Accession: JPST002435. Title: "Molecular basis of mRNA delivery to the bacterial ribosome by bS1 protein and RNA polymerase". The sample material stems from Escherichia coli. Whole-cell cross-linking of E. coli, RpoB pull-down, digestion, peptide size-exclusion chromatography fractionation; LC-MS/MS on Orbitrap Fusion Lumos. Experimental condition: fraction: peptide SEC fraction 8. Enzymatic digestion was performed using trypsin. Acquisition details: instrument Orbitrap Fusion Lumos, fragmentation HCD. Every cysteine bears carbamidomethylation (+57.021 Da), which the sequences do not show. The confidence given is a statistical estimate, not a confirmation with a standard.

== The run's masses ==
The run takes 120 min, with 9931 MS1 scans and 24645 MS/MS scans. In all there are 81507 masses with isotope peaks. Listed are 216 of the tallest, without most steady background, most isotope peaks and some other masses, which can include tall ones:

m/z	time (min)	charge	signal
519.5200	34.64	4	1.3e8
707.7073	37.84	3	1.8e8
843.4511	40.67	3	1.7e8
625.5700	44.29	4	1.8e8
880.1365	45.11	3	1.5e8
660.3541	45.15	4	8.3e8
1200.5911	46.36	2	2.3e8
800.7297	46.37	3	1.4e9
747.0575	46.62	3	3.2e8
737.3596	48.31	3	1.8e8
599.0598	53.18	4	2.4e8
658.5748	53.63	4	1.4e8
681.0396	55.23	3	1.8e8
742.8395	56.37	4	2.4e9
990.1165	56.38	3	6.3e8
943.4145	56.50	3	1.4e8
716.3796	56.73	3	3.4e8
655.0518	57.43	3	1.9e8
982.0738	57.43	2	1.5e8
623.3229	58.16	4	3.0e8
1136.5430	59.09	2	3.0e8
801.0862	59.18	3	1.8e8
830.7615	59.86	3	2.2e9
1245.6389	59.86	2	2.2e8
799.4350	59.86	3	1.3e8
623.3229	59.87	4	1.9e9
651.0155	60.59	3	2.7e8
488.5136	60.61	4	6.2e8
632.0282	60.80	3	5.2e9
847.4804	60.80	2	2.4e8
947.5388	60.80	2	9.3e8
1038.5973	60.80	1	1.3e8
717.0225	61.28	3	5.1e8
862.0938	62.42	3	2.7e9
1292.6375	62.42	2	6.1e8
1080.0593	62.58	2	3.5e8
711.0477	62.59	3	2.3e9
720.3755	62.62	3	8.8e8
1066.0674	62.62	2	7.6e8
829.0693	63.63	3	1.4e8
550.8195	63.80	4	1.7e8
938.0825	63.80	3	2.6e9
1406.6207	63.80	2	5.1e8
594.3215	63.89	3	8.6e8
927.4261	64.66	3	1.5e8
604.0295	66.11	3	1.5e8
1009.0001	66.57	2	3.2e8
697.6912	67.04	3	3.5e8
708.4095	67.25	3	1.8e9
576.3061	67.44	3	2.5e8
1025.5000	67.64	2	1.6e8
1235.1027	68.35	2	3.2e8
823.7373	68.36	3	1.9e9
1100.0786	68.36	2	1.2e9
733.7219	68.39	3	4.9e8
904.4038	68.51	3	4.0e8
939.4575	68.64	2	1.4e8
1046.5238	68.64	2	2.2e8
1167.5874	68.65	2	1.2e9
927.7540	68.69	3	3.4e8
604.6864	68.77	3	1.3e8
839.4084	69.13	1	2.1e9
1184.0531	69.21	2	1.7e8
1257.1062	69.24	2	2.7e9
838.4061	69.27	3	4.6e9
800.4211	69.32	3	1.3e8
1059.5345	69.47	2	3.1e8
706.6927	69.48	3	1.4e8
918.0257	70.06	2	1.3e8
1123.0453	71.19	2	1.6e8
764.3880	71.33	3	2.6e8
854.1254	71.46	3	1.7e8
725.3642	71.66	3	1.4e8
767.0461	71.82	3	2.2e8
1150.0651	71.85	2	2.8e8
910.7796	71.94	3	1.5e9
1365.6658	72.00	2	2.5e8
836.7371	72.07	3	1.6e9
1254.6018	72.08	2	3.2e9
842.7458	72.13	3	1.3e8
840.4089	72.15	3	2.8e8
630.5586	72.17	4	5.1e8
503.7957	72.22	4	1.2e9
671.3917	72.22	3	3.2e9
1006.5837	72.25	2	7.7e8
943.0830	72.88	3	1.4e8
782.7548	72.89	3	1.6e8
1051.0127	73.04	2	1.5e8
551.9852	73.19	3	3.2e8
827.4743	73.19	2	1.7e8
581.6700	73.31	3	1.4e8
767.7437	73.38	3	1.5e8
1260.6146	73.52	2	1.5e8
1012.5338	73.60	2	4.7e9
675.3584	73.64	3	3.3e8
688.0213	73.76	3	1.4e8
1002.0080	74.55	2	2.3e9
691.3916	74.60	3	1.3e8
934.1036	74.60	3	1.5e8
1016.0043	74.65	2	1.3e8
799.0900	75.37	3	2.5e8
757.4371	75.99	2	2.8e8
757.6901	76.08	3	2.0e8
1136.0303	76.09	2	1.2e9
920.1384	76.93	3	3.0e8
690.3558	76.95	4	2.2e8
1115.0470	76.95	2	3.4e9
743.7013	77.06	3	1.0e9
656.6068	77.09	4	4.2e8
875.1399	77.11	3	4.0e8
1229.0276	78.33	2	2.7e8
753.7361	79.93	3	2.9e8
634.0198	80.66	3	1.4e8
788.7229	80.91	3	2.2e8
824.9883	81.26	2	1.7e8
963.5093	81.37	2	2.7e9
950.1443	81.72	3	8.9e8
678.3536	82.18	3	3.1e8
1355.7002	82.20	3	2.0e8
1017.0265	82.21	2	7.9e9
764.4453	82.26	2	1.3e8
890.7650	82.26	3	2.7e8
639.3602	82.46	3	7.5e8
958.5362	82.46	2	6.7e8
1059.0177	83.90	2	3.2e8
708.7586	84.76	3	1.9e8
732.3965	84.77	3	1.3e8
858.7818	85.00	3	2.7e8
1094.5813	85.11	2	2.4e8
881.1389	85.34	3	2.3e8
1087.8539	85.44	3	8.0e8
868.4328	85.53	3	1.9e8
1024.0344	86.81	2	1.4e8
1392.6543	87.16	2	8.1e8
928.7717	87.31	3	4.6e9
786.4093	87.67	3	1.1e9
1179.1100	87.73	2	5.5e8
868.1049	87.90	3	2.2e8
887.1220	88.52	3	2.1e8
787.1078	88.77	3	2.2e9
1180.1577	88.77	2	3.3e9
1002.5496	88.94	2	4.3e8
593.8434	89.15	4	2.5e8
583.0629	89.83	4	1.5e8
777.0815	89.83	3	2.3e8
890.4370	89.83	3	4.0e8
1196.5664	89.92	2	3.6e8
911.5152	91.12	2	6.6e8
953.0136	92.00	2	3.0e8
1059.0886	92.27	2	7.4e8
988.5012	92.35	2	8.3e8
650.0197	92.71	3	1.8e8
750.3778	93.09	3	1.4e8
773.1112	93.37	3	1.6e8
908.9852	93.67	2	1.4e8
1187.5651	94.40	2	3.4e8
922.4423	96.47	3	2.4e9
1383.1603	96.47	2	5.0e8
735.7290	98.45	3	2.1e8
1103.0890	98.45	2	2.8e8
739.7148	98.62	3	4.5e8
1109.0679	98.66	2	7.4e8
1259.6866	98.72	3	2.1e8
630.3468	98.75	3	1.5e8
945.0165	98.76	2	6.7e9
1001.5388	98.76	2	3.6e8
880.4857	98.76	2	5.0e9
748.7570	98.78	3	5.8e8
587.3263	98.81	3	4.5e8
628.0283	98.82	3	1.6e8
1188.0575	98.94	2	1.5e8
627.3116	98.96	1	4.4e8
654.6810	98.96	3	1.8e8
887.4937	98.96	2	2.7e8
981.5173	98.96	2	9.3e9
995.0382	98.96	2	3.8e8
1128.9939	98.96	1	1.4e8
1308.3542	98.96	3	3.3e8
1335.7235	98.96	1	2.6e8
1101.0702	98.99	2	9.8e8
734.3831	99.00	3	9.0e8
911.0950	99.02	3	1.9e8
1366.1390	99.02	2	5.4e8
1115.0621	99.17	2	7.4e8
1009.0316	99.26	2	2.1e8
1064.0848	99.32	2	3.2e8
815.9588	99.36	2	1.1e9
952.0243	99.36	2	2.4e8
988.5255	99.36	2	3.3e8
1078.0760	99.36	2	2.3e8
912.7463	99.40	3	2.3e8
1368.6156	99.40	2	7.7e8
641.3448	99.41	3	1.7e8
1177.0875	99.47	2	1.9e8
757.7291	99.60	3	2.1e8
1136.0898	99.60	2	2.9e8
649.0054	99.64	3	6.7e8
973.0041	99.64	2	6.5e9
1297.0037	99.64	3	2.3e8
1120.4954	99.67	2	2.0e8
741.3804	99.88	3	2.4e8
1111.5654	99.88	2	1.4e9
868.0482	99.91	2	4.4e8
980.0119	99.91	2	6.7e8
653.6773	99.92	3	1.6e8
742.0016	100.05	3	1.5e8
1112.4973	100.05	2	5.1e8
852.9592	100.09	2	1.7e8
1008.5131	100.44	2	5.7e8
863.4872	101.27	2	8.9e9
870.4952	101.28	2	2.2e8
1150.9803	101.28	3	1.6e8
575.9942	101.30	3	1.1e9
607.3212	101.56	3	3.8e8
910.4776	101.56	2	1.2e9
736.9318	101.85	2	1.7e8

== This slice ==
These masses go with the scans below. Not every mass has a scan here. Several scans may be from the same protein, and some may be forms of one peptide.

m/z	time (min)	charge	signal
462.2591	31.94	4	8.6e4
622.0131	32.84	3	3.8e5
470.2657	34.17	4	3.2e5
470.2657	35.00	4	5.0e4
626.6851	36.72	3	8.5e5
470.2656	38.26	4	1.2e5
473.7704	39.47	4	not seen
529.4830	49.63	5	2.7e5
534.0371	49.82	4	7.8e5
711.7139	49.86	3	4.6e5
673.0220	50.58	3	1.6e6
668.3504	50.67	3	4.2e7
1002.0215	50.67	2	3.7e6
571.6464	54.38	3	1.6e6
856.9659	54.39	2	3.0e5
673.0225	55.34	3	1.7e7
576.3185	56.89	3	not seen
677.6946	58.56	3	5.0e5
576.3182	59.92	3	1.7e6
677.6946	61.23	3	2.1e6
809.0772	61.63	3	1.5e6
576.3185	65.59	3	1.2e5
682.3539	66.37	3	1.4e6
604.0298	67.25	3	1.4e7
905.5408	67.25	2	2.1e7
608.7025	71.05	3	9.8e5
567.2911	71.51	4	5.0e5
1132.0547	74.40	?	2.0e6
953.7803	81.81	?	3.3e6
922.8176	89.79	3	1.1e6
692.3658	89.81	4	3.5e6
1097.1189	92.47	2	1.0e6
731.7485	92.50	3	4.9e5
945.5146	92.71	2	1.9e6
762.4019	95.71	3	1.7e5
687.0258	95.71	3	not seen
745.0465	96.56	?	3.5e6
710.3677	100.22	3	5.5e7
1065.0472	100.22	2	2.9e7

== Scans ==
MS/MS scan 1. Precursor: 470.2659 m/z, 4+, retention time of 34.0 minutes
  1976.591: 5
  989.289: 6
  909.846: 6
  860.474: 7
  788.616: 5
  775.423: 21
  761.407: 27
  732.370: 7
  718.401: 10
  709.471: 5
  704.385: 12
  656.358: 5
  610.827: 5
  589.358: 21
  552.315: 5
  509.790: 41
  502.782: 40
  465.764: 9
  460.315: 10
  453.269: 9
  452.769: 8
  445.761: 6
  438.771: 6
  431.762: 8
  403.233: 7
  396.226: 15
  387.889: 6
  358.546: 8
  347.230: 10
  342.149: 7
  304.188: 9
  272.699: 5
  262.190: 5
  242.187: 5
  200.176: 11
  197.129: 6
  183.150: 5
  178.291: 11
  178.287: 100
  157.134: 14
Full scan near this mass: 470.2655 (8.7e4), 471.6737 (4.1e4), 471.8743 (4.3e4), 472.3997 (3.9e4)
Plausible peptides:
* VKHPSE(me)IVNVGDEITVK 0.45
* VK(me)HPSEIVNVGDEITVK 0.25
* VKHPSEIVNVGD(me)EITVK 0.15
Annotation, assuming the first: {"a2": 200.176, "y3": 347.230, "b7^2": 403.233, "b8^2": 452.769, "y4": 460.315, "p-18^4": 465.764, "b9^2": 509.790, "y5": 589.358, "y12-18^2": 656.358, "y6": 704.385, "y7": 761.407, "y8": 860.474}

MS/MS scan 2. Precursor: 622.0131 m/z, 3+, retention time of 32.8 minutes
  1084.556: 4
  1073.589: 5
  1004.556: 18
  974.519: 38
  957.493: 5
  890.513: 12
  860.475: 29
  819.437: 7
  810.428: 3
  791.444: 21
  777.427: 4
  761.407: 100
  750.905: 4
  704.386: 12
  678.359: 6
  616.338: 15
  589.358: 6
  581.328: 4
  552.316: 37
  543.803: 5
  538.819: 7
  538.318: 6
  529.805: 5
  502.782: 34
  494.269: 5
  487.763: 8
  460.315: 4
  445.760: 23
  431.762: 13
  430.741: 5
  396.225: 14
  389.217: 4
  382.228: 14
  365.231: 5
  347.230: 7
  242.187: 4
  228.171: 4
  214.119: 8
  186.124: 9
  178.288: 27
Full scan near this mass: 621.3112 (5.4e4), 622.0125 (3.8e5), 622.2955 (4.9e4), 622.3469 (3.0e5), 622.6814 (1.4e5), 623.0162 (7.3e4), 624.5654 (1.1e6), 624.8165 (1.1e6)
Plausible peptides:
* VKHPSEIVNVGDEITVK 0.99
Annotation: {"int(VN-28)": 186.124, "int(VN)": 214.119, "b2": 228.171, "y3": 347.230, "b3": 365.231, "b7^2": 396.225, "y8^2": 430.741, "b8^2": 445.760, "y4": 460.315, "y9^2": 487.763, "b9-17^2": 494.269, "b9^2": 502.782, "b10-17^2": 543.803, "b10^2": 552.316, "y5": 589.358, "p-17^3": 616.338, "b6": 678.359, "y6": 704.386, "y7": 761.407, "b7": 791.444, "y15-17^2": 810.428, "y8": 860.475, "b8": 890.513, "y9-17": 957.493, "y9": 974.519, "b9": 1004.556, "y10": 1073.589}

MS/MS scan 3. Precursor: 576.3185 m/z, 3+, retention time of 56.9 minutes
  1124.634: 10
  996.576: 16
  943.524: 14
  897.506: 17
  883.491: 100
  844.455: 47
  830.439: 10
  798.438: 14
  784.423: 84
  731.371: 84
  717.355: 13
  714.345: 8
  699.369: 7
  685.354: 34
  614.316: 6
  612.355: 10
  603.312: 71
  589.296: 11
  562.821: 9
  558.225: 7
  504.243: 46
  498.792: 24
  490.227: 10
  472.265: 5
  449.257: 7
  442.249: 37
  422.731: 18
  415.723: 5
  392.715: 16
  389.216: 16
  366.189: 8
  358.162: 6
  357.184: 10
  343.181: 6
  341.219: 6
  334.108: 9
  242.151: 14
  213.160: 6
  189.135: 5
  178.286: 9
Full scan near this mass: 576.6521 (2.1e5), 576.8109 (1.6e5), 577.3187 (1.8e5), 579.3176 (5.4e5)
Plausible peptides:
* KGDEIAAVVLQVDAE(me)R 0.60
* KGDEIAAVVLQVDAER(me) 0.25
Annotation, assuming the first: {"int(VL)": 213.160, "int(LQ)": 242.151, "int(VLQ)": 341.219, "b7^2": 343.181, "y6-18^2": 357.184, "int(DEI)": 358.162, "y6^2": 366.189, "y3": 389.216, "b8^2": 392.715, "y7^2": 422.731, "b9^2": 442.249, "y8^2": 472.265, "b10^2": 498.792, "y4": 504.243, "b11^2": 562.821, "y5": 603.312, "b12^2": 612.355, "b6": 614.316, "b7": 685.354, "y6-17": 714.345, "y6": 731.371, "b8": 784.423, "y7": 844.455, "b9": 883.491, "y8": 943.524, "b10": 996.576, "b11": 1124.634}

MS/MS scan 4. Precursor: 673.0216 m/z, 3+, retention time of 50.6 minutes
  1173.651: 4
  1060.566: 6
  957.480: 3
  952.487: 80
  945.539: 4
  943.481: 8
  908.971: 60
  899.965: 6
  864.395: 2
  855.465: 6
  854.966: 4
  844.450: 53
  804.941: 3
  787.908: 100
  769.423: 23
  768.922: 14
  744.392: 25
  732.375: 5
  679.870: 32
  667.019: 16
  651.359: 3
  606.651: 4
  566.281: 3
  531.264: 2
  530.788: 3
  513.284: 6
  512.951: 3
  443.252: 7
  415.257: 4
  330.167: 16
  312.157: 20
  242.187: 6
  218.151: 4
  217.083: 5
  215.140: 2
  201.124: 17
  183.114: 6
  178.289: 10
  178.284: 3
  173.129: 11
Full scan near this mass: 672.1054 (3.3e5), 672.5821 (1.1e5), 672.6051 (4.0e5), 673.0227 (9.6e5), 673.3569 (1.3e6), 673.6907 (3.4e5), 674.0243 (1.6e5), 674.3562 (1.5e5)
Plausible peptides: unidentified

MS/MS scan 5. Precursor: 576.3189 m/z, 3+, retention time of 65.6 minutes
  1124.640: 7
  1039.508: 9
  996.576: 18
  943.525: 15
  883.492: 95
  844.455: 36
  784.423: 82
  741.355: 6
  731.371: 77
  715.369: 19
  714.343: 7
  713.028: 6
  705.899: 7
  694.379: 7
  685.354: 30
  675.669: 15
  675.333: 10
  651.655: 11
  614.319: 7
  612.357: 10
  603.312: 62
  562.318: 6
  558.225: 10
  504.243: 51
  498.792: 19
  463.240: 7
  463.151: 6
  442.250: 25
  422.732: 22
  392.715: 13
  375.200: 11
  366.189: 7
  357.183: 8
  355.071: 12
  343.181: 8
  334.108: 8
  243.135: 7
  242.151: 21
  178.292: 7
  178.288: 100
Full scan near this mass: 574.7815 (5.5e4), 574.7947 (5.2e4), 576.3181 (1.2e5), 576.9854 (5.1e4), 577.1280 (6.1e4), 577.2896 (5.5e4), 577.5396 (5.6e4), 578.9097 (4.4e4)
Plausible peptides: not identified

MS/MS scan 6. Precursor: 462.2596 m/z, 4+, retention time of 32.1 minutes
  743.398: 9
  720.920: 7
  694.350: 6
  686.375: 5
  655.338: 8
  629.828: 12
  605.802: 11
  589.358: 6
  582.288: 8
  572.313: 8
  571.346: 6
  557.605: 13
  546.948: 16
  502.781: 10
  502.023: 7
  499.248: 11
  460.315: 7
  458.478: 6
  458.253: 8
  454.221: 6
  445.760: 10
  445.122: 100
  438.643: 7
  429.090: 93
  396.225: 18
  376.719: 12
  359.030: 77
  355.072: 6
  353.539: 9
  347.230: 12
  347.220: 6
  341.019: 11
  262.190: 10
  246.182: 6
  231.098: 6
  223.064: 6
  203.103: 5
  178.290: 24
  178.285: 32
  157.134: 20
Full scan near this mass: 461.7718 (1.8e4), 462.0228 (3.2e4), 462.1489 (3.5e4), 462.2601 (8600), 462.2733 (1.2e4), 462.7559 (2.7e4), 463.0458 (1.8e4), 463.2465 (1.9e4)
Against scan 2, this peptide measures about 18.01 Da lighter. Shared peaks include that scan's b7^2, b8^2, b9^2, y3, y4 and y5. Moved by the same mass: scan 2's y6 to 686.375, y7 to 743.398.
Plausible peptides:
* VKHPSEIVNVGD(-h2o)EITVK 0.80
* VKHPSEIVNVGDE(-h2o)ITVK 0.10
Annotation, assuming the first: {"y2": 246.182, "b3-18": 347.220, "y3": 347.230, "b7^2": 396.225, "b8^2": 445.760, "y4": 460.315, "b9^2": 502.781, "y5-18": 571.346, "b11-17^2": 572.313, "y5": 589.358, "y6": 686.375, "y7": 743.398}

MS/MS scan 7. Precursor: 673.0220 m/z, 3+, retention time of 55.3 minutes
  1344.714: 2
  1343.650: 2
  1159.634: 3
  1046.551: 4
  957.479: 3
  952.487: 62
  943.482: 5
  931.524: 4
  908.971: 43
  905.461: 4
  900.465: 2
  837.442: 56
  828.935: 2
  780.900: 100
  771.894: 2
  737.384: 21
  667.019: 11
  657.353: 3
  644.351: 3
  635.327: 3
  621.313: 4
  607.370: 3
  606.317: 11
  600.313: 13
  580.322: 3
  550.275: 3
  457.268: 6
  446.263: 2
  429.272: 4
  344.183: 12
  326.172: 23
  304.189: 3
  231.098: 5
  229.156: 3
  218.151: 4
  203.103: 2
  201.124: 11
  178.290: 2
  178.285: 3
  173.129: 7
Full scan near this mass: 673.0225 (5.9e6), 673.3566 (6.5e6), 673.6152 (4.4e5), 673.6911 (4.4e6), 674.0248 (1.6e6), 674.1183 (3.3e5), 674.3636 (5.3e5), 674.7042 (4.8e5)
Plausible peptides:
* ISE(me)LSEGQIDTLRDEVAK 0.90
Annotation: {"a2": 173.129, "b2": 201.124, "int(SE(me)-28)": 203.103, "y2": 218.151, "int(SE(me))": 231.098, "b3-18": 326.172, "b3": 344.183, "a4": 429.272, "y4": 446.263, "b4": 457.268, "y10^2": 580.322, "y16^3": 606.317, "y17^3": 635.327, "y11^2": 644.351, "p-18^3": 667.019, "y13^2": 737.384, "y14-18^2": 771.894, "y14^2": 780.900, "y15-17^2": 828.935, "y15^2": 837.442, "b16^2": 900.465, "y16^2": 908.971, "y8": 931.524, "y17-18^2": 943.482, "y17^2": 952.487, "y9": 1046.551, "y10": 1159.634, "y12": 1344.714}

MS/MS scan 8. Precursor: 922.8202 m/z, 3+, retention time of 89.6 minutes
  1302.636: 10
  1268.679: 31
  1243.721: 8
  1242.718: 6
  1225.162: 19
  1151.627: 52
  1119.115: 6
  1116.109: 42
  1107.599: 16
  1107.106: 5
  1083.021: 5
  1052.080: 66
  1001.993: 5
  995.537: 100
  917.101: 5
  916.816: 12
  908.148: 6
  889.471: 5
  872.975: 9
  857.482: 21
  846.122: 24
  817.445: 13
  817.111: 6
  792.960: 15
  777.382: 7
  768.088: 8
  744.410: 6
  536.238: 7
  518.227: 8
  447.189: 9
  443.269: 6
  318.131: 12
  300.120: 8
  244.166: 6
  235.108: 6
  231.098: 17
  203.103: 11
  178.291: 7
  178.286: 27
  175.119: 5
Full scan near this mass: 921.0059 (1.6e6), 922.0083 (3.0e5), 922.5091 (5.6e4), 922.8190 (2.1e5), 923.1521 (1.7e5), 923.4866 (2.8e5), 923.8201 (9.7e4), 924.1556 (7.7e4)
Plausible peptides:
* TESFAQLFEESLKEIETRPGSIVR 0.90
Annotation: {"y1": 175.119, "a2": 203.103, "b2": 231.098, "int(SF)": 235.108, "b3-18": 300.120, "b3": 318.131, "y8^2": 443.269, "b4-18": 447.189, "b5-18": 518.227, "b5": 536.238, "b7": 777.382, "y14^2": 792.960, "y21^3": 817.111, "y21^3 M+1": 817.445, "y22^3": 846.122, "y15^2": 857.482, "p-18^3": 916.816, "y17^2": 995.537, "y18^2": 1052.080, "y19-18^2": 1107.106, "y19-17^2": 1107.599, "y19^2": 1116.109, "y20^2": 1151.627, "y21^2": 1225.162, "y22^2": 1268.679}

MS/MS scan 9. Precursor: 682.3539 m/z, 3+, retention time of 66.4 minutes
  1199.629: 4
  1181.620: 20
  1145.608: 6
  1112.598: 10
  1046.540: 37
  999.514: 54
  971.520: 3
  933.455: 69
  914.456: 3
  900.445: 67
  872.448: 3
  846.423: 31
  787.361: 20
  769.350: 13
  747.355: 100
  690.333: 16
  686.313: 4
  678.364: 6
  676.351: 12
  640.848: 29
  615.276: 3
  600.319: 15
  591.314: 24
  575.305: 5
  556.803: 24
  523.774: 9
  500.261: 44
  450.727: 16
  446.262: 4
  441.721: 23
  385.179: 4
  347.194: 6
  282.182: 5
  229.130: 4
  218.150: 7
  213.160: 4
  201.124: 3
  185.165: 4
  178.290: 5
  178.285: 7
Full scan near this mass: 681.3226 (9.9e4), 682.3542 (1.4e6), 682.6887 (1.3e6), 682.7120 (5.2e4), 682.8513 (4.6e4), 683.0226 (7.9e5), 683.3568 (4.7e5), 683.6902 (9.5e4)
Plausible peptides:
* DRVEDATLVLSVGDEVEAK 0.99
Annotation: {"int(LV-28)": 185.165, "y2-17": 201.124, "int(LV)": 213.160, "y2": 218.150, "y3": 347.194, "b7-18^2": 385.179, "b8-18^2": 441.721, "y4": 446.262, "b8^2": 450.727, "b9^2": 500.261, "y10^2": 523.774, "b10^2": 556.803, "y5": 575.305, "b11-18^2": 591.314, "b11^2": 600.319, "b5": 615.276, "b12-18^2": 640.848, "p-18^3": 676.351, "b13^2": 678.364, "b6": 686.313, "y6": 690.333, "y7": 747.355, "b7-18": 769.350, "b7": 787.361, "y8": 846.423, "a8": 872.448, "b8": 900.445, "b17^2": 914.456, "y9": 933.455, "a9": 971.520, "b9": 999.514, "y10": 1046.540, "b10": 1112.598, "y11": 1145.608, "b11-18": 1181.620, "b11": 1199.629}

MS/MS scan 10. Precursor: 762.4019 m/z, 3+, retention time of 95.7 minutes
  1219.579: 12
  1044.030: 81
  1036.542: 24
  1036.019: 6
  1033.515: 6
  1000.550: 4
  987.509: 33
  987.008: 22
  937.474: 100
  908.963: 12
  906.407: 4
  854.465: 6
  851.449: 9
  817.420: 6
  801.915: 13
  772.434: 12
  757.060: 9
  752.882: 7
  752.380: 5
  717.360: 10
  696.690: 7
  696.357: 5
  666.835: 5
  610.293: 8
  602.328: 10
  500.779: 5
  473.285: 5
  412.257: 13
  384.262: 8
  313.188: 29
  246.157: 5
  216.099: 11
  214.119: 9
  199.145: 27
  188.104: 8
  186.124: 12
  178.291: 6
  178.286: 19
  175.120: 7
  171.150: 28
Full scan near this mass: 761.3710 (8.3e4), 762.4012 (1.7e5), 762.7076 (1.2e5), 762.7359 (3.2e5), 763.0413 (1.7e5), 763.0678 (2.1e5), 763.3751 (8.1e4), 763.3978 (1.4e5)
Plausible peptides:
* VVNVGDVVEVMVLDIDEERR 0.90
Annotation: {"a2": 171.150, "y1": 175.120, "int(VN-28)": 186.124, "b2": 199.145, "int(VN)": 214.119, "b3": 313.188, "a4": 384.262, "b4": 412.257, "y18^3": 696.357, "y18^3 M+1": 696.690, "y12^2": 752.380, "y12^2 M+1": 752.882, "y13^2": 801.915, "y6": 817.420, "y14^2": 851.449, "y15^2": 908.963, "y16^2": 937.474, "y17^2": 987.008, "y17^2 M+1": 987.509, "y18^2": 1044.030}

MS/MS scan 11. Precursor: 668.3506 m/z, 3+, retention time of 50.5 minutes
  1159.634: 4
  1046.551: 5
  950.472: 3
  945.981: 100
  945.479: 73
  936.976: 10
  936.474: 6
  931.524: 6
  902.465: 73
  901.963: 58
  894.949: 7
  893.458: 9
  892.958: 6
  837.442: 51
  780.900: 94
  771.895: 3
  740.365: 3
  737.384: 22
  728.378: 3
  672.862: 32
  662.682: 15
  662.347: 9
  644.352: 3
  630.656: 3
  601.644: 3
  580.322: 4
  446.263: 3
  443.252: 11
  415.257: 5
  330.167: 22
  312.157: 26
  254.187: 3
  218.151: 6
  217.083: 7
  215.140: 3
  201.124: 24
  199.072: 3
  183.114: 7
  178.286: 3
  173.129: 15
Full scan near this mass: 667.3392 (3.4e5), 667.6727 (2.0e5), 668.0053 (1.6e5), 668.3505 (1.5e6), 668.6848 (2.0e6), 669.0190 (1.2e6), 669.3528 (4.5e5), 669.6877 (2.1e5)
Relative to scan 7, the neutral mass is about 14.01 Da lighter. Recurring here: scan 7's y8, y9, y10, y10^2, y11^2, y13^2, y14^2 and y15^2. Moved by the same mass, divided by the ion's charge: scan 7's b3 to 330.167, b4 to 443.252, b16^2 to 893.458, y16^2 to 901.963, y16^3 to 601.644.
Plausible peptides:
* ISELSEGQIDTLRDEVAK 0.99
Annotation: {"a2": 173.129, "b2-18": 183.114, "int(SE-18)": 199.072, "b2": 201.124, "int(TL)": 215.140, "int(SE)": 217.083, "y2": 218.151, "b3-18": 312.157, "b3": 330.167, "a4": 415.257, "b4": 443.252, "y4": 446.263, "y10^2": 580.322, "y16^3": 601.644, "y17^3": 630.656, "y11^2": 644.352, "p-18^3": 662.347, "p-18^3 M+1": 662.682, "y12^2": 672.862, "y13-18^2": 728.378, "y13^2": 737.384, "y14-18^2": 771.895, "y14^2": 780.900, "y15^2": 837.442, "y16-18^2": 892.958, "b16^2": 893.458, "y16^2": 901.963, "y16^2 M+1": 902.465, "y8": 931.524, "y17-18^2": 936.474, "y17-18^2 M+1": 936.976, "y17^2": 945.479, "y17^2 M+1": 945.981, "y9": 1046.551, "y10": 1159.634}

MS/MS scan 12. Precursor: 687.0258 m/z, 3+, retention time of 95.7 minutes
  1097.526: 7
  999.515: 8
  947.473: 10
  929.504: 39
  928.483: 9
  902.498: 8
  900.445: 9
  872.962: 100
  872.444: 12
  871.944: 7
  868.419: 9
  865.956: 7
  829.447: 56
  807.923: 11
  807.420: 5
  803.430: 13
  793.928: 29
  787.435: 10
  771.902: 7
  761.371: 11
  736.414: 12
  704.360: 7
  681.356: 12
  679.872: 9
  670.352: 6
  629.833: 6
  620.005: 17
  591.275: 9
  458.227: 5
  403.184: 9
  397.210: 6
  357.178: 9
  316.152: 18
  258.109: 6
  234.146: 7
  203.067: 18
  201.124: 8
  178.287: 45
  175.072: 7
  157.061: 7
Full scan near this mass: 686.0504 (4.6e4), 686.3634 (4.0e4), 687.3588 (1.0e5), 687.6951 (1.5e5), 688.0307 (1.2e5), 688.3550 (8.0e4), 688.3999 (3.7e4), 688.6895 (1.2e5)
Plausible peptides: no confident match

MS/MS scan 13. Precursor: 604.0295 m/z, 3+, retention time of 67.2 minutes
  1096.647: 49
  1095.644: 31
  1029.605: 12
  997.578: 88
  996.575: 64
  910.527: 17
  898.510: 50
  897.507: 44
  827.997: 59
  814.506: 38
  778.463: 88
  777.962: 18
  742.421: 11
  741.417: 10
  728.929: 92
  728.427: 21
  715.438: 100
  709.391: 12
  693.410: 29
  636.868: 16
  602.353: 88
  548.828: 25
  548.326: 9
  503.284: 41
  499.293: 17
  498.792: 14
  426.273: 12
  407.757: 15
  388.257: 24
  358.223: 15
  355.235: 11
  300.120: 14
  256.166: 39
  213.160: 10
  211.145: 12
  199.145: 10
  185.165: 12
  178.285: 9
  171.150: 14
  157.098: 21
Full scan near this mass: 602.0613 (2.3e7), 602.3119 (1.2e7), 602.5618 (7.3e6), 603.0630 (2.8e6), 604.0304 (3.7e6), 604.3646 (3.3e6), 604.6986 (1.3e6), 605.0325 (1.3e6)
Plausible peptides:
* GVVVAIDKDVVLVDAGLK 0.99
Annotation: {"b2": 157.098, "int(VV-28)": 171.150, "int(VL-28)": 185.165, "int(VV)": 199.145, "int(VL)": 213.160, "b3": 256.166, "b4": 355.235, "y7^2": 358.223, "y4": 388.257, "y8^2": 407.757, "b5": 426.273, "b10^2": 498.792, "b10^2 M+1": 499.293, "y5": 503.284, "b11^2": 548.326, "y6": 602.353, "y7": 715.438, "y14^2": 728.427, "y15^2": 777.962, "y8": 814.506, "b9": 897.507, "b9 M+1": 898.510, "b10": 996.575, "b11": 1095.644}

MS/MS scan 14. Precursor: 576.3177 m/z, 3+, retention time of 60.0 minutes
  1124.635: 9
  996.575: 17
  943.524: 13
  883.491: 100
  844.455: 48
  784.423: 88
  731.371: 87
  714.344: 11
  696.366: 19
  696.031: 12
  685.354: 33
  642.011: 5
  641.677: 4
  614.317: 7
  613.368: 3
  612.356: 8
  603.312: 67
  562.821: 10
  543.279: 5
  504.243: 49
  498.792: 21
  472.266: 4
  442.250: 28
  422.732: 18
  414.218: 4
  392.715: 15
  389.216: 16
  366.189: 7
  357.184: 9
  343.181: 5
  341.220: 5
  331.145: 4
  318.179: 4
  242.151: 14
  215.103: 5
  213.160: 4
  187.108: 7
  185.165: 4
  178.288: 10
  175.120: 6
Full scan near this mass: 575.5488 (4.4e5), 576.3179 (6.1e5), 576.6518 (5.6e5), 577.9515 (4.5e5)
Plausible peptides:
* KGDEIAAVVLQVDAE(me)R 0.90
Annotation: {"y1": 175.120, "int(VL-28)": 185.165, "int(VD-28)": 187.108, "int(VL)": 213.160, "int(VD)": 215.103, "int(LQ)": 242.151, "y2": 318.179, "int(VLQ)": 341.220, "b7^2": 343.181, "y6-18^2": 357.184, "y6^2": 366.189, "y3": 389.216, "b8^2": 392.715, "y7-17^2": 414.218, "y7^2": 422.732, "b9^2": 442.250, "y8^2": 472.266, "b10^2": 498.792, "y4": 504.243, "b5": 543.279, "b11^2": 562.821, "y5": 603.312, "b12^2": 612.356, "b6": 614.317, "b7": 685.354, "y6-17": 714.344, "y6": 731.371, "b8": 784.423, "y7": 844.455, "b9": 883.491, "y8": 943.524, "b10": 996.575, "b11": 1124.635}

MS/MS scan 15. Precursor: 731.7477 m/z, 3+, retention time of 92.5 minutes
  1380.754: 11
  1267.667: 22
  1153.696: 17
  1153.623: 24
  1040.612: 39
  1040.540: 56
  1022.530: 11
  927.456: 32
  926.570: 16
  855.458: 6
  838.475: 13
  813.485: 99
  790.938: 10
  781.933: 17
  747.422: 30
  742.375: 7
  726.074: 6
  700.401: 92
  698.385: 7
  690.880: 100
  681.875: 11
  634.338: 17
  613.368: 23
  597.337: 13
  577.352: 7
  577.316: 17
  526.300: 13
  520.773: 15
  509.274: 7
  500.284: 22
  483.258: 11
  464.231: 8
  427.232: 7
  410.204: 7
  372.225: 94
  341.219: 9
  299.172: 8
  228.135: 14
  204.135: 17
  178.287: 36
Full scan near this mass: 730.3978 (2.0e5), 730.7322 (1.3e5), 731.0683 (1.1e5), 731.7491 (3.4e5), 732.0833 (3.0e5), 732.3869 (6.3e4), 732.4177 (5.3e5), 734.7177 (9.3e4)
Plausible peptides:
* QGIQVATGDGILNLLSLQPAGK 0.99
Annotation: {"y2": 204.135, "int(QV)": 228.135, "b3": 299.172, "int(IQV)": 341.219, "y4": 372.225, "b4-17": 410.204, "b4": 427.232, "y5-17": 483.258, "y5": 500.284, "b5-17": 509.274, "b5": 526.300, "y11^2": 577.352, "b6": 597.337, "y6": 613.368, "b7": 698.385, "y7": 700.401, "p-17^3": 726.074, "y8": 813.485, "y9": 926.570, "b10": 927.456, "b11-18": 1022.530, "b11": 1040.540, "y10": 1040.612, "b12": 1153.623, "y11": 1153.696, "b13": 1267.667, "b14": 1380.754}

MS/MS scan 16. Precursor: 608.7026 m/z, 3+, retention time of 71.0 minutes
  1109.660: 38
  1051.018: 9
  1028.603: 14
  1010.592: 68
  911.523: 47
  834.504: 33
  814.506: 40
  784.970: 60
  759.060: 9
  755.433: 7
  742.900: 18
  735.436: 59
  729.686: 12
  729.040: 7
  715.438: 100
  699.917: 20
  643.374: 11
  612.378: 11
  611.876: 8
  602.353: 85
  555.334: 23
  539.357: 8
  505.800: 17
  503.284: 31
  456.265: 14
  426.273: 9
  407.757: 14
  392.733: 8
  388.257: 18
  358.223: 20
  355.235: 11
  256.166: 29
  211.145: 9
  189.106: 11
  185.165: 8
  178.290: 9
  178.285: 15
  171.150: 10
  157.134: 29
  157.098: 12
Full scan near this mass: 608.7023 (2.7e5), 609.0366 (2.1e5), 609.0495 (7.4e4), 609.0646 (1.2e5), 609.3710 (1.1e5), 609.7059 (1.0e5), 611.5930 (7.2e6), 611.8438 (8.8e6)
Plausible peptides: none found

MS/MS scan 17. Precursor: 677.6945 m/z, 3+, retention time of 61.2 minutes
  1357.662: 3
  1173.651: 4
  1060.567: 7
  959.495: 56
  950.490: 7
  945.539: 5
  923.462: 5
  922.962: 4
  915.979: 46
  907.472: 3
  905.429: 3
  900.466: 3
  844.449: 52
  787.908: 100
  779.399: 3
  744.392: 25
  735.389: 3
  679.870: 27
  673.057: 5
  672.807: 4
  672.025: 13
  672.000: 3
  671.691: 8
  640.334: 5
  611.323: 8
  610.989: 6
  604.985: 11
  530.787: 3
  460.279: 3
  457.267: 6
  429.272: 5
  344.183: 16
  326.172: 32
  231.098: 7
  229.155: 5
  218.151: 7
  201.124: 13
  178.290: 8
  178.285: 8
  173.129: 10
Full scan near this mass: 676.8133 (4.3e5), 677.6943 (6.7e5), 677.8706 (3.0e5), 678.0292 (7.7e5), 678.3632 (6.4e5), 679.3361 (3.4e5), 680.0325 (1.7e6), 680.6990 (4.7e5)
Relative to scan 7, the neutral mass is about 14.02 Da heavier. The peaks in common include that scan's b2, b3, b4 and y2. Shifted by that mass, divided by the ion's charge: that scan's b16^2 to 907.472, y4 to 460.279, y8 to 945.539, y9 to 1060.567, y10 to 1173.651.
Plausible peptides:
* ISE(me)LSEGQIDTLRDE(me)VAK 0.80
Annotation: {"a2": 173.129, "b2": 201.124, "y2": 218.151, "int(SE(me))": 231.098, "b3-18": 326.172, "b3": 344.183, "a4": 429.272, "b4": 457.267, "y4": 460.279, "y9^2": 530.787, "y16^3": 610.989, "y16^3 M+1": 611.323, "p-18^3": 671.691, "p-17^3": 672.025, "y12^2": 679.870, "y13-18^2": 735.389, "y13^2": 744.392, "y14-17^2": 779.399, "y14^2": 787.908, "y15^2": 844.449, "b16^2": 907.472, "y16^2": 915.979, "y8": 945.539, "y17-18^2": 950.490, "y17^2": 959.495, "y9": 1060.567, "y10": 1173.651}

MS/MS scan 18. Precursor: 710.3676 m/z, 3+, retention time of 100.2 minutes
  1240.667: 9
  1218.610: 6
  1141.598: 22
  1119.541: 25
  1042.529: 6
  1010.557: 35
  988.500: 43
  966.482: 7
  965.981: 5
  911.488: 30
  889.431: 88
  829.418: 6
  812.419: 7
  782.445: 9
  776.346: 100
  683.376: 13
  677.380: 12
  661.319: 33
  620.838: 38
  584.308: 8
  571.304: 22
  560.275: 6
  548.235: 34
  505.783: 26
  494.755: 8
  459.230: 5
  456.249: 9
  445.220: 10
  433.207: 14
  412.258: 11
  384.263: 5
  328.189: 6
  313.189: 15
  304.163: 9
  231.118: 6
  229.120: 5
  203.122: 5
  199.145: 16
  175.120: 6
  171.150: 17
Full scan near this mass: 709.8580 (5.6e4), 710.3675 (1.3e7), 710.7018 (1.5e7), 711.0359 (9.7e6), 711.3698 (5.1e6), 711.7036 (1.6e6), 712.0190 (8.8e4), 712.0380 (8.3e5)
Compared with scan 10, the neutral mass is about 156.10 Da lighter. The peaks in common include scan 10's b2, b3, b4 and y1. Moved by the same mass, divided by the ion's charge: that scan's y6 to 661.319 (y5 here), y18^2 to 965.981 (y17^2 here).
Plausible peptides:
* VVNVGDVVEVMVLDIDEER 0.99
Annotation: {"a2": 171.150, "y1": 175.120, "b2": 199.145, "int(VM-28)": 203.122, "int(VE)": 229.120, "int(VM)": 231.118, "y2": 304.163, "b3": 313.189, "int(VVE)": 328.189, "a4": 384.263, "b4": 412.258, "y3": 433.207, "y7^2": 445.220, "int(VEVM)": 459.230, "y8^2": 494.755, "y4": 548.235, "y9^2": 560.275, "b6": 584.308, "y5": 661.319, "b7": 683.376, "y6": 776.346, "b8": 782.445, "y7": 889.431, "b9": 911.488, "y17^2": 965.981, "y17^2 M+1": 966.482, "y8": 988.500, "b10": 1010.557, "y9": 1119.541, "b11": 1141.598, "y10": 1218.610, "b12": 1240.667}

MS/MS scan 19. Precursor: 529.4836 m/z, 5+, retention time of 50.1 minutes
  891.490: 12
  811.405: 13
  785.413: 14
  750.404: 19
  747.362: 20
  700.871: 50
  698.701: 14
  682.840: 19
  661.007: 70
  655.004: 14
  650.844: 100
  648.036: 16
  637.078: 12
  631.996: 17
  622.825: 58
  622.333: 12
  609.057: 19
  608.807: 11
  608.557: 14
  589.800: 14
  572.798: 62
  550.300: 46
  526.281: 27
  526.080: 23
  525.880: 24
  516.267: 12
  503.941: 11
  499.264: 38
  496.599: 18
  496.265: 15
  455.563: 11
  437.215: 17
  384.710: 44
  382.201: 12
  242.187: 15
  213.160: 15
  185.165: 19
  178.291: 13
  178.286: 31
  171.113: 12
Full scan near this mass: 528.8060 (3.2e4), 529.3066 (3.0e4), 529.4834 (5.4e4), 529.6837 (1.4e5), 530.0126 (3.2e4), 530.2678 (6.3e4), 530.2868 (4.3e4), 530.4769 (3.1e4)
Plausible peptides:
* HLDALLSSGHNVVGVFTQPDRPAGR 0.90
Annotation: {"y10^3": 382.201, "y7^2": 384.710, "b4": 437.215, "y9^2": 499.264, "b10^2": 516.267, "p-18^5": 525.880, "p-17^5": 526.080, "p-17^5 M+1": 526.281, "b5": 550.300, "y10^2": 572.798, "y11^2": 622.333, "b12^2": 622.825, "y18^3": 631.996, "y12^2": 650.844, "y19^3": 661.007, "y20^3": 698.701, "b14^2": 700.871}

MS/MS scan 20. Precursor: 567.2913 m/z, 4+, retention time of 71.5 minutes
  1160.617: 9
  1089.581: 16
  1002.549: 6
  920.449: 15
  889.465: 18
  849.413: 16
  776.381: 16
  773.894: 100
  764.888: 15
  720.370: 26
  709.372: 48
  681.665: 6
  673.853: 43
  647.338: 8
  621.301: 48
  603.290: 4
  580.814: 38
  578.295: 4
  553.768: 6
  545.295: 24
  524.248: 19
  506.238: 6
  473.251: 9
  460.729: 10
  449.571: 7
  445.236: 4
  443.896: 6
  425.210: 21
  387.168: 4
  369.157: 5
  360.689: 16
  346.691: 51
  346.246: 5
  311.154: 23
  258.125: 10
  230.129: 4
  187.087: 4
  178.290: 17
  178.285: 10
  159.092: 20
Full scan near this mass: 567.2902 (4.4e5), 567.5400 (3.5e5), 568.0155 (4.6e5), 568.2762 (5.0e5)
Plausible peptides:
* ALHSDPVEAWASIIEDADKAK 0.99
Annotation: {"immonium W": 159.092, "int(AW-28)": 230.129, "int(AW)": 258.125, "b6^2": 311.154, "y3": 346.246, "b7^2": 360.689, "int(EAW-18)": 369.157, "int(EAW)": 387.168, "b8^2": 425.210, "y8^2": 445.236, "y12^3": 449.571, "b9^2": 460.729, "y13^3": 473.251, "b5-18": 506.238, "b5": 524.248, "y10^2": 545.295, "b10^2": 553.768, "y11^2": 580.814, "b6-18": 603.290, "b6": 621.301, "y6": 647.338, "y12^2": 673.853, "y13^2": 709.372, "b7": 720.370, "y14-18^2": 764.888, "y14^2": 773.894, "y7": 776.381, "b8": 849.413, "y8": 889.465, "b9": 920.449, "y9": 1002.549, "y10": 1089.581, "y11": 1160.617}

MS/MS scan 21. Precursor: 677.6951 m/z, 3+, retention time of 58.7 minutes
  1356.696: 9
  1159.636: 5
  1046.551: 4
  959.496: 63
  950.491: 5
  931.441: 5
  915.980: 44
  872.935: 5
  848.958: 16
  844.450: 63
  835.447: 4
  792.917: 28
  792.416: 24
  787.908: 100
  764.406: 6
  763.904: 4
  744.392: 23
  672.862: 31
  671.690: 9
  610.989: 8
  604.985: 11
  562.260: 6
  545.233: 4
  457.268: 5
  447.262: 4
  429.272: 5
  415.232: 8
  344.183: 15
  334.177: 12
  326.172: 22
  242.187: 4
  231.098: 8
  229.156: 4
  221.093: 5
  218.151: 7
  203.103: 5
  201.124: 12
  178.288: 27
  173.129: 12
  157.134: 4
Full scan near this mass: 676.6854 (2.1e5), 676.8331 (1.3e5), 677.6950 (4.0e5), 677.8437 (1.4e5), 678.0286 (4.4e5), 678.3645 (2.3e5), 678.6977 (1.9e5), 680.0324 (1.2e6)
Compared with scan 7, the neutral mass is about 14.02 Da heavier. The peaks in common include that scan's b2, b3, b4, y2, y9 and y10. Moved by the same mass, divided by the ion's charge: scan 7's y14^2 to 787.908, y15^2 to 844.450, y16^2 to 915.980, y16^3 to 610.989, y17^2 to 959.496.
Plausible peptides:
* ISE(me)LSE(me)GQIDTLRDEVAK 0.90
Annotation: {"a2": 173.129, "b2": 201.124, "int(SE(me)-28)": 203.103, "y2": 218.151, "int(SE(me))": 231.098, "b3-18": 326.172, "b3": 344.183, "a4": 429.272, "b4": 457.268, "y16^3": 610.989, "p-18^3": 671.690, "y12^2": 672.862, "y14^2": 787.908, "y15-18^2": 835.447, "y15^2": 844.450, "y16^2": 915.980, "y17-18^2": 950.491, "y17^2": 959.496, "y9": 1046.551, "y10": 1159.636}

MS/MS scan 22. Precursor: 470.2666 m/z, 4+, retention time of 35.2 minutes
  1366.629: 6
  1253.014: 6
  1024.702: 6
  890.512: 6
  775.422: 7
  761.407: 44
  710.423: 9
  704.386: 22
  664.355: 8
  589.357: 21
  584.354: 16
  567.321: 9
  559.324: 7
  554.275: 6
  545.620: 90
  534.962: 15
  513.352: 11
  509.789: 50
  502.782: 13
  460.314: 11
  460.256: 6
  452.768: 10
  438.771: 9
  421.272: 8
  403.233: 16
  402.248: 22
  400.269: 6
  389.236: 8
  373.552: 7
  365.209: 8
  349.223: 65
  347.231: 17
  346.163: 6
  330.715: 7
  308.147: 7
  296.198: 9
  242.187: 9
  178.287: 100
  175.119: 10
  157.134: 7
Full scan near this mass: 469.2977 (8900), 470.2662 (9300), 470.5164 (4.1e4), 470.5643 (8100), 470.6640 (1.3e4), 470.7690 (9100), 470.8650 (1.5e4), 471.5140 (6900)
Relative to scan 2, the neutral mass is about 14.02 Da heavier. Shared peaks include that scan's y3, y4, y5, y6 and y7. Moved by the same mass, divided by the ion's charge: that scan's b7^2 to 403.233, b8^2 to 452.768, b9^2 to 509.789, b10^2 to 559.324.
Plausible peptides:
* VKHPSE(me)IVNVGDEITVK 0.60
* VK(me)HPSEIVNVGDEITVK 0.30
Annotation, assuming the first: {"y3": 347.231, "b7^2": 403.233, "b8^2": 452.768, "y4": 460.314, "b9^2": 509.789, "b10^2": 559.324, "y5": 589.357, "y6": 704.386, "y7": 761.407}

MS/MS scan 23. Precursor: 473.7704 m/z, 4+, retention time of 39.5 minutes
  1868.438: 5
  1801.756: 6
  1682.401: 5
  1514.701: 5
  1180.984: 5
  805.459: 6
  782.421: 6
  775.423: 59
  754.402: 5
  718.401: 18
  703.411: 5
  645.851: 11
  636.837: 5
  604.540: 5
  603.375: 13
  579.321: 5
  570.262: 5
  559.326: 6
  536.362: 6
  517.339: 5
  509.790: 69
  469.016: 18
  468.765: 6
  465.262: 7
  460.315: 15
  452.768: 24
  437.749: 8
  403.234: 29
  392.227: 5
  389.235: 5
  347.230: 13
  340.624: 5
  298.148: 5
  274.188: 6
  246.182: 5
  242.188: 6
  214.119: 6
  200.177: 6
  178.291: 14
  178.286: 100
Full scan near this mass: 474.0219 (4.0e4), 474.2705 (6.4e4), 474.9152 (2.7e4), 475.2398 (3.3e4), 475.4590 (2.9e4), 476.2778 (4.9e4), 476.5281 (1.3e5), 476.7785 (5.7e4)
Plausible peptides:
* VKHPSE(me)IVNVGDE(me)ITVK 0.60
* VK(me)HPSEIVNVGDE(me)ITVK 0.30
Annotation, assuming the first: {"a2": 200.177, "int(VN)": 214.119, "y2": 246.182, "y3": 347.230, "b11^3": 392.227, "b7^2": 403.234, "y8^2": 437.749, "b8^2": 452.768, "y4": 460.315, "b9^2": 509.790, "b10^2": 559.326, "b11-17^2": 579.321, "y5": 603.375, "b12-17^2": 636.837, "y6": 718.401, "y7": 775.423, "b7": 805.459}

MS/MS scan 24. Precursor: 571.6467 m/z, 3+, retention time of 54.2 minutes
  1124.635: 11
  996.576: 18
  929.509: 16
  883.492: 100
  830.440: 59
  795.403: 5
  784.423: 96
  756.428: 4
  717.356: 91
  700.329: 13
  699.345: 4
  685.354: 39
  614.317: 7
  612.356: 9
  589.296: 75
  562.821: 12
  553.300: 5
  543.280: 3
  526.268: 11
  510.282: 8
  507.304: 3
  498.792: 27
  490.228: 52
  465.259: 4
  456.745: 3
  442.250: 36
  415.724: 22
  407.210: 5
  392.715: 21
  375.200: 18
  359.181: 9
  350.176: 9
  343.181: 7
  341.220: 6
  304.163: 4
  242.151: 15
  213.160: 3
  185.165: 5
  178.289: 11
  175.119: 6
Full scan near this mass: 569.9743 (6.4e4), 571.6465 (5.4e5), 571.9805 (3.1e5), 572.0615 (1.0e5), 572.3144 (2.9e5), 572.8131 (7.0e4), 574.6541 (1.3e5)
Relative to scan 14, the neutral mass is about 14.01 Da lighter. Shared peaks include that scan's b9, b9^2, b10, b10^2, b11, b11^2, b12^2 and y1. Shifted by that mass: that scan's y2 to 304.163, y3 to 375.200, y4 to 490.228, y5 to 589.296, y6 to 717.356.
Plausible peptides:
* KGDEIAAVVLQVDAER 0.99
Annotation: {"y1": 175.119, "int(VL-28)": 185.165, "int(VL)": 213.160, "int(LQ)": 242.151, "y2": 304.163, "int(VLQ)": 341.220, "b7^2": 343.181, "y6-18^2": 350.176, "y6^2": 359.181, "y3": 375.200, "b8^2": 392.715, "y7-17^2": 407.210, "y7^2": 415.724, "b9^2": 442.250, "y8-17^2": 456.745, "y8^2": 465.259, "y4": 490.228, "b10^2": 498.792, "b5": 543.280, "b11^2": 562.821, "y5": 589.296, "b12^2": 612.356, "b6": 614.317, "b7": 685.354, "y6-18": 699.345, "y6-17": 700.329, "y6": 717.356, "a8": 756.428, "b8": 784.423, "y7": 830.440, "b9": 883.492, "y8": 929.509, "b10": 996.576, "b11": 1124.635}

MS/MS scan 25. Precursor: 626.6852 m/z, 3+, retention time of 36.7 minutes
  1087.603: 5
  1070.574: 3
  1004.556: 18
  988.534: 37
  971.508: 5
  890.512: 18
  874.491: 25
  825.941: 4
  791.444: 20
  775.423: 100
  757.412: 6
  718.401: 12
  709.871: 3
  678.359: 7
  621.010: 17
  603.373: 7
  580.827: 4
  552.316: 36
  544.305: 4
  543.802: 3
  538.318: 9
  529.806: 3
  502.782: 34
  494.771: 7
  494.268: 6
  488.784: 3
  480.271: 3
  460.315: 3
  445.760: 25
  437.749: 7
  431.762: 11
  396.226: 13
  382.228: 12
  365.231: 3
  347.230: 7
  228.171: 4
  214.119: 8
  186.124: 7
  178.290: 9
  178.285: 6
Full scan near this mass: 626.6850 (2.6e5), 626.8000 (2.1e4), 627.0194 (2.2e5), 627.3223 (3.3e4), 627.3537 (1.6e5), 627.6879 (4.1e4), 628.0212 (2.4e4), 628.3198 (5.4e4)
Relative to scan 2, the neutral mass is about 14.02 Da heavier. Recurring here: that scan's b7^2, b8, b8^2, b9, b9^2, b10^2, y3 and y4. Shifted by that mass, divided by the ion's charge: that scan's y5 to 603.373, y6 to 718.401, y7 to 775.423, y8 to 874.491, y8^2 to 437.749.
Plausible peptides:
* VKHPSEIVNVGDE(me)ITVK 0.90
Annotation: {"int(VN-28)": 186.124, "int(VN)": 214.119, "b2": 228.171, "y3": 347.230, "b3": 365.231, "b7^2": 396.226, "y8^2": 437.749, "b8^2": 445.760, "y4": 460.315, "b9-17^2": 494.268, "y9^2": 494.771, "b9^2": 502.782, "b10-17^2": 543.802, "y10^2": 544.305, "b10^2": 552.316, "b11^2": 580.827, "y5": 603.373, "p-17^3": 621.010, "b6": 678.359, "b13^2": 709.871, "y6": 718.401, "y14^2": 757.412, "y7": 775.423, "b7": 791.444, "y15^2": 825.941, "y8": 874.491, "b8": 890.512, "y9-17": 971.508, "y9": 988.534, "b9": 1004.556, "y10-17": 1070.574, "y10": 1087.603}

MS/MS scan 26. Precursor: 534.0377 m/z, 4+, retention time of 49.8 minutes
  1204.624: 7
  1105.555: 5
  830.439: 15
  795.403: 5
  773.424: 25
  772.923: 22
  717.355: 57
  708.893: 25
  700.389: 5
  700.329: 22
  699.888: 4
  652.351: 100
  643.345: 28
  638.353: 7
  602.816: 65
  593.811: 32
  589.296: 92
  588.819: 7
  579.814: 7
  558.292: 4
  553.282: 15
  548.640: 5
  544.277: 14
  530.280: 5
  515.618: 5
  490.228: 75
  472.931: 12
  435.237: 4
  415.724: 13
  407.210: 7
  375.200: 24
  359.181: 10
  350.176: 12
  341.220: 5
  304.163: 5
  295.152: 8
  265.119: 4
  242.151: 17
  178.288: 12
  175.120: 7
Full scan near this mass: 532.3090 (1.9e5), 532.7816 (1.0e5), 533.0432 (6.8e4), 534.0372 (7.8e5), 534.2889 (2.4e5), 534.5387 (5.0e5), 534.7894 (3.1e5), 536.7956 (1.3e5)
Against scan 24, this peptide measures about 420.20 Da heavier. Recurring here: scan 24's y2, y3, y4, y5, y6, y6^2, y7 and y7^2. Moved by the same mass, divided by the ion's charge: that scan's b7 to 1105.555 (b10 here), b7^2 to 553.282 (b10^2 here), b8 to 1204.624 (b11 here), b8^2 to 602.816 (b11^2 here), b9^2 to 652.351 (b12^2 here).
Plausible peptides:
* EYKKGDEIAAVVLQVDAER 0.99
Annotation: {"y1": 175.120, "int(LQ)": 242.151, "a2": 265.119, "y5^2": 295.152, "y2": 304.163, "int(VLQ)": 341.220, "y6-18^2": 350.176, "y6^2": 359.181, "y3": 375.200, "y7-17^2": 407.210, "y7^2": 415.724, "b12^3": 435.237, "b13^3": 472.931, "y4": 490.228, "b14^3": 515.618, "b10-18^2": 544.277, "b15^3": 548.640, "b10^2": 553.282, "y5": 589.296, "b11-18^2": 593.811, "b11^2": 602.816, "b12-18^2": 643.345, "b12^2": 652.351, "b13-18^2": 699.888, "y6-17": 700.329, "b13-18^2 M+1": 700.389, "b13^2": 708.893, "y6": 717.355, "b14^2": 772.923, "b14^2 M+1": 773.424, "y7": 830.439, "b10": 1105.555, "b11": 1204.624}

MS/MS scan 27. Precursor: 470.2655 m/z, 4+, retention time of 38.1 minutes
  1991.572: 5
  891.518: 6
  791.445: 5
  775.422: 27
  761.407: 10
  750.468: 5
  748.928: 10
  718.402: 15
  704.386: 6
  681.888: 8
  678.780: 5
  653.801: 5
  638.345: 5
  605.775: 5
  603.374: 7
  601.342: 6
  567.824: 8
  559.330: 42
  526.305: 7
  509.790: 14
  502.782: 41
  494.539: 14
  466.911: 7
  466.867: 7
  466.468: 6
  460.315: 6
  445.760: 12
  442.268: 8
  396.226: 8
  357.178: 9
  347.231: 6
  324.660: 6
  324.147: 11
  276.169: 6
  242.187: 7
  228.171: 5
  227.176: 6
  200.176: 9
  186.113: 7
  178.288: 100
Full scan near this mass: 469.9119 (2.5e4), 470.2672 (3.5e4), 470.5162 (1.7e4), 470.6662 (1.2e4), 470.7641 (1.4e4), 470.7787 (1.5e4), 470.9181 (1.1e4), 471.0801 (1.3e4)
The same neutral mass as scan 25, in a different charge state. The peaks in common include scan 25's b7^2, b8^2, b9^2, y3, y4, y5, y6 and y7.
Plausible peptides:
* VKHPSEIVNVGDE(me)ITVK 0.90
Annotation: {"a2": 200.176, "b2": 228.171, "y3": 347.231, "b7^2": 396.226, "b8^2": 445.760, "y4": 460.315, "b9^2": 502.782, "y5": 603.374, "b12^2": 638.345, "y6": 718.402, "y7": 775.422, "b7": 791.445}

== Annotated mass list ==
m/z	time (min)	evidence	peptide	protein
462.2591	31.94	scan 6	VKHPSEIVNVGD(-h2o)EITVK (site uncertain)	rpsA
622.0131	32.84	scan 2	VKHPSEIVNVGDEITVK	rpsA
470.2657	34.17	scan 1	VKHPSE(me)IVNVGDEITVK (site uncertain)	rpsA
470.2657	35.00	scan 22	VKHPSE(me)IVNVGDEITVK (site uncertain)	rpsA
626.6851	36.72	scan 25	VKHPSEIVNVGDE(me)ITVK	rpsA
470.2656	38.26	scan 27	VKHPSEIVNVGDE(me)ITVK	rpsA
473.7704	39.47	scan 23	VKHPSE(me)IVNVGDE(me)ITVK (site uncertain)	rpsA
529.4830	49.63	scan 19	HLDALLSSGHNVVGVFTQPDRPAGR	fmt
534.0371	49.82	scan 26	EYKKGDEIAAVVLQVDAER	rpsA
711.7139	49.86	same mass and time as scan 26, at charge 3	EYKKGDEIAAVVLQVDAER	rpsA
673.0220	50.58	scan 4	unknown	-
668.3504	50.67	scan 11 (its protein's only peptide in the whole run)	ISELSEGQIDTLRDEVAK	rpsM (rests on one peptide)
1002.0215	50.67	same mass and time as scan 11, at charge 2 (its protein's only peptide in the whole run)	ISELSEGQIDTLRDEVAK	rpsM (rests on one peptide)
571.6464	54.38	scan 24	KGDEIAAVVLQVDAER	rpsA
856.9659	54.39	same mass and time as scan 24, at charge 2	KGDEIAAVVLQVDAER	rpsA
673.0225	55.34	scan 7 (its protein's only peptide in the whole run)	ISE(me)LSEGQIDTLRDEVAK	rpsM (rests on one peptide)
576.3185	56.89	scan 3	KGDEIAAVVLQVDAE(me)R (site uncertain)	rpsA
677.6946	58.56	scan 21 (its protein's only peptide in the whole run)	ISE(me)LSE(me)GQIDTLRDEVAK	rpsM (rests on one peptide)
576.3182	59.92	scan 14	KGDEIAAVVLQVDAE(me)R	rpsA
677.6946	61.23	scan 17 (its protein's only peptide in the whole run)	ISE(me)LSEGQIDTLRDE(me)VAK (uncertain)	rpsM, if the peptide is right (rests on one peptide)
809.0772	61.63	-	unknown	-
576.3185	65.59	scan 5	unknown	-
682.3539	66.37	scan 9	DRVEDATLVLSVGDEVEAK	rpsA
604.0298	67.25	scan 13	GVVVAIDKDVVLVDAGLK	rpsA
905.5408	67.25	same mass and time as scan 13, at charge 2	GVVVAIDKDVVLVDAGLK	rpsA
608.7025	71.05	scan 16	unknown	-
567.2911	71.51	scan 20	ALHSDPVEAWASIIEDADKAK	narG
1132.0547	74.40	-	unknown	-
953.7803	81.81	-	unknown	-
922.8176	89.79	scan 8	TESFAQLFEESLKEIETRPGSIVR	rpsA
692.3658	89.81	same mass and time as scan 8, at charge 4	TESFAQLFEESLKEIETRPGSIVR	rpsA
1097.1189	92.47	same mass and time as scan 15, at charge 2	QGIQVATGDGILNLLSLQPAGK	fmt
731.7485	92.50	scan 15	QGIQVATGDGILNLLSLQPAGK	fmt
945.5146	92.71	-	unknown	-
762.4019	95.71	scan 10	VVNVGDVVEVMVLDIDEERR	rpsA
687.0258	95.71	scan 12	unknown	-
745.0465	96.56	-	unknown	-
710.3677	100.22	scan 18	VVNVGDVVEVMVLDIDEER	rpsA
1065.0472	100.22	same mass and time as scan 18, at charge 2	VVNVGDVVEVMVLDIDEER	rpsA

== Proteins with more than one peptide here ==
- Scans 1, 2, 3, 6, 8, 9, 10, 13, 14, 18, 22, 23, 24, 25, 26 and 27: 8 peptides of Small ribosomal subunit protein bS1 (rpsA, P0AG69). These scans cover residues 2-43, 228-244, 321-340, 408-426 and 486-504 of its 557 residues.
- Scans 15 and 19: 2 peptides of Methionyl-tRNA formyltransferase (fmt, Q8X8F1). These scans cover residues 19-43 and 271-292 of its 315 residues.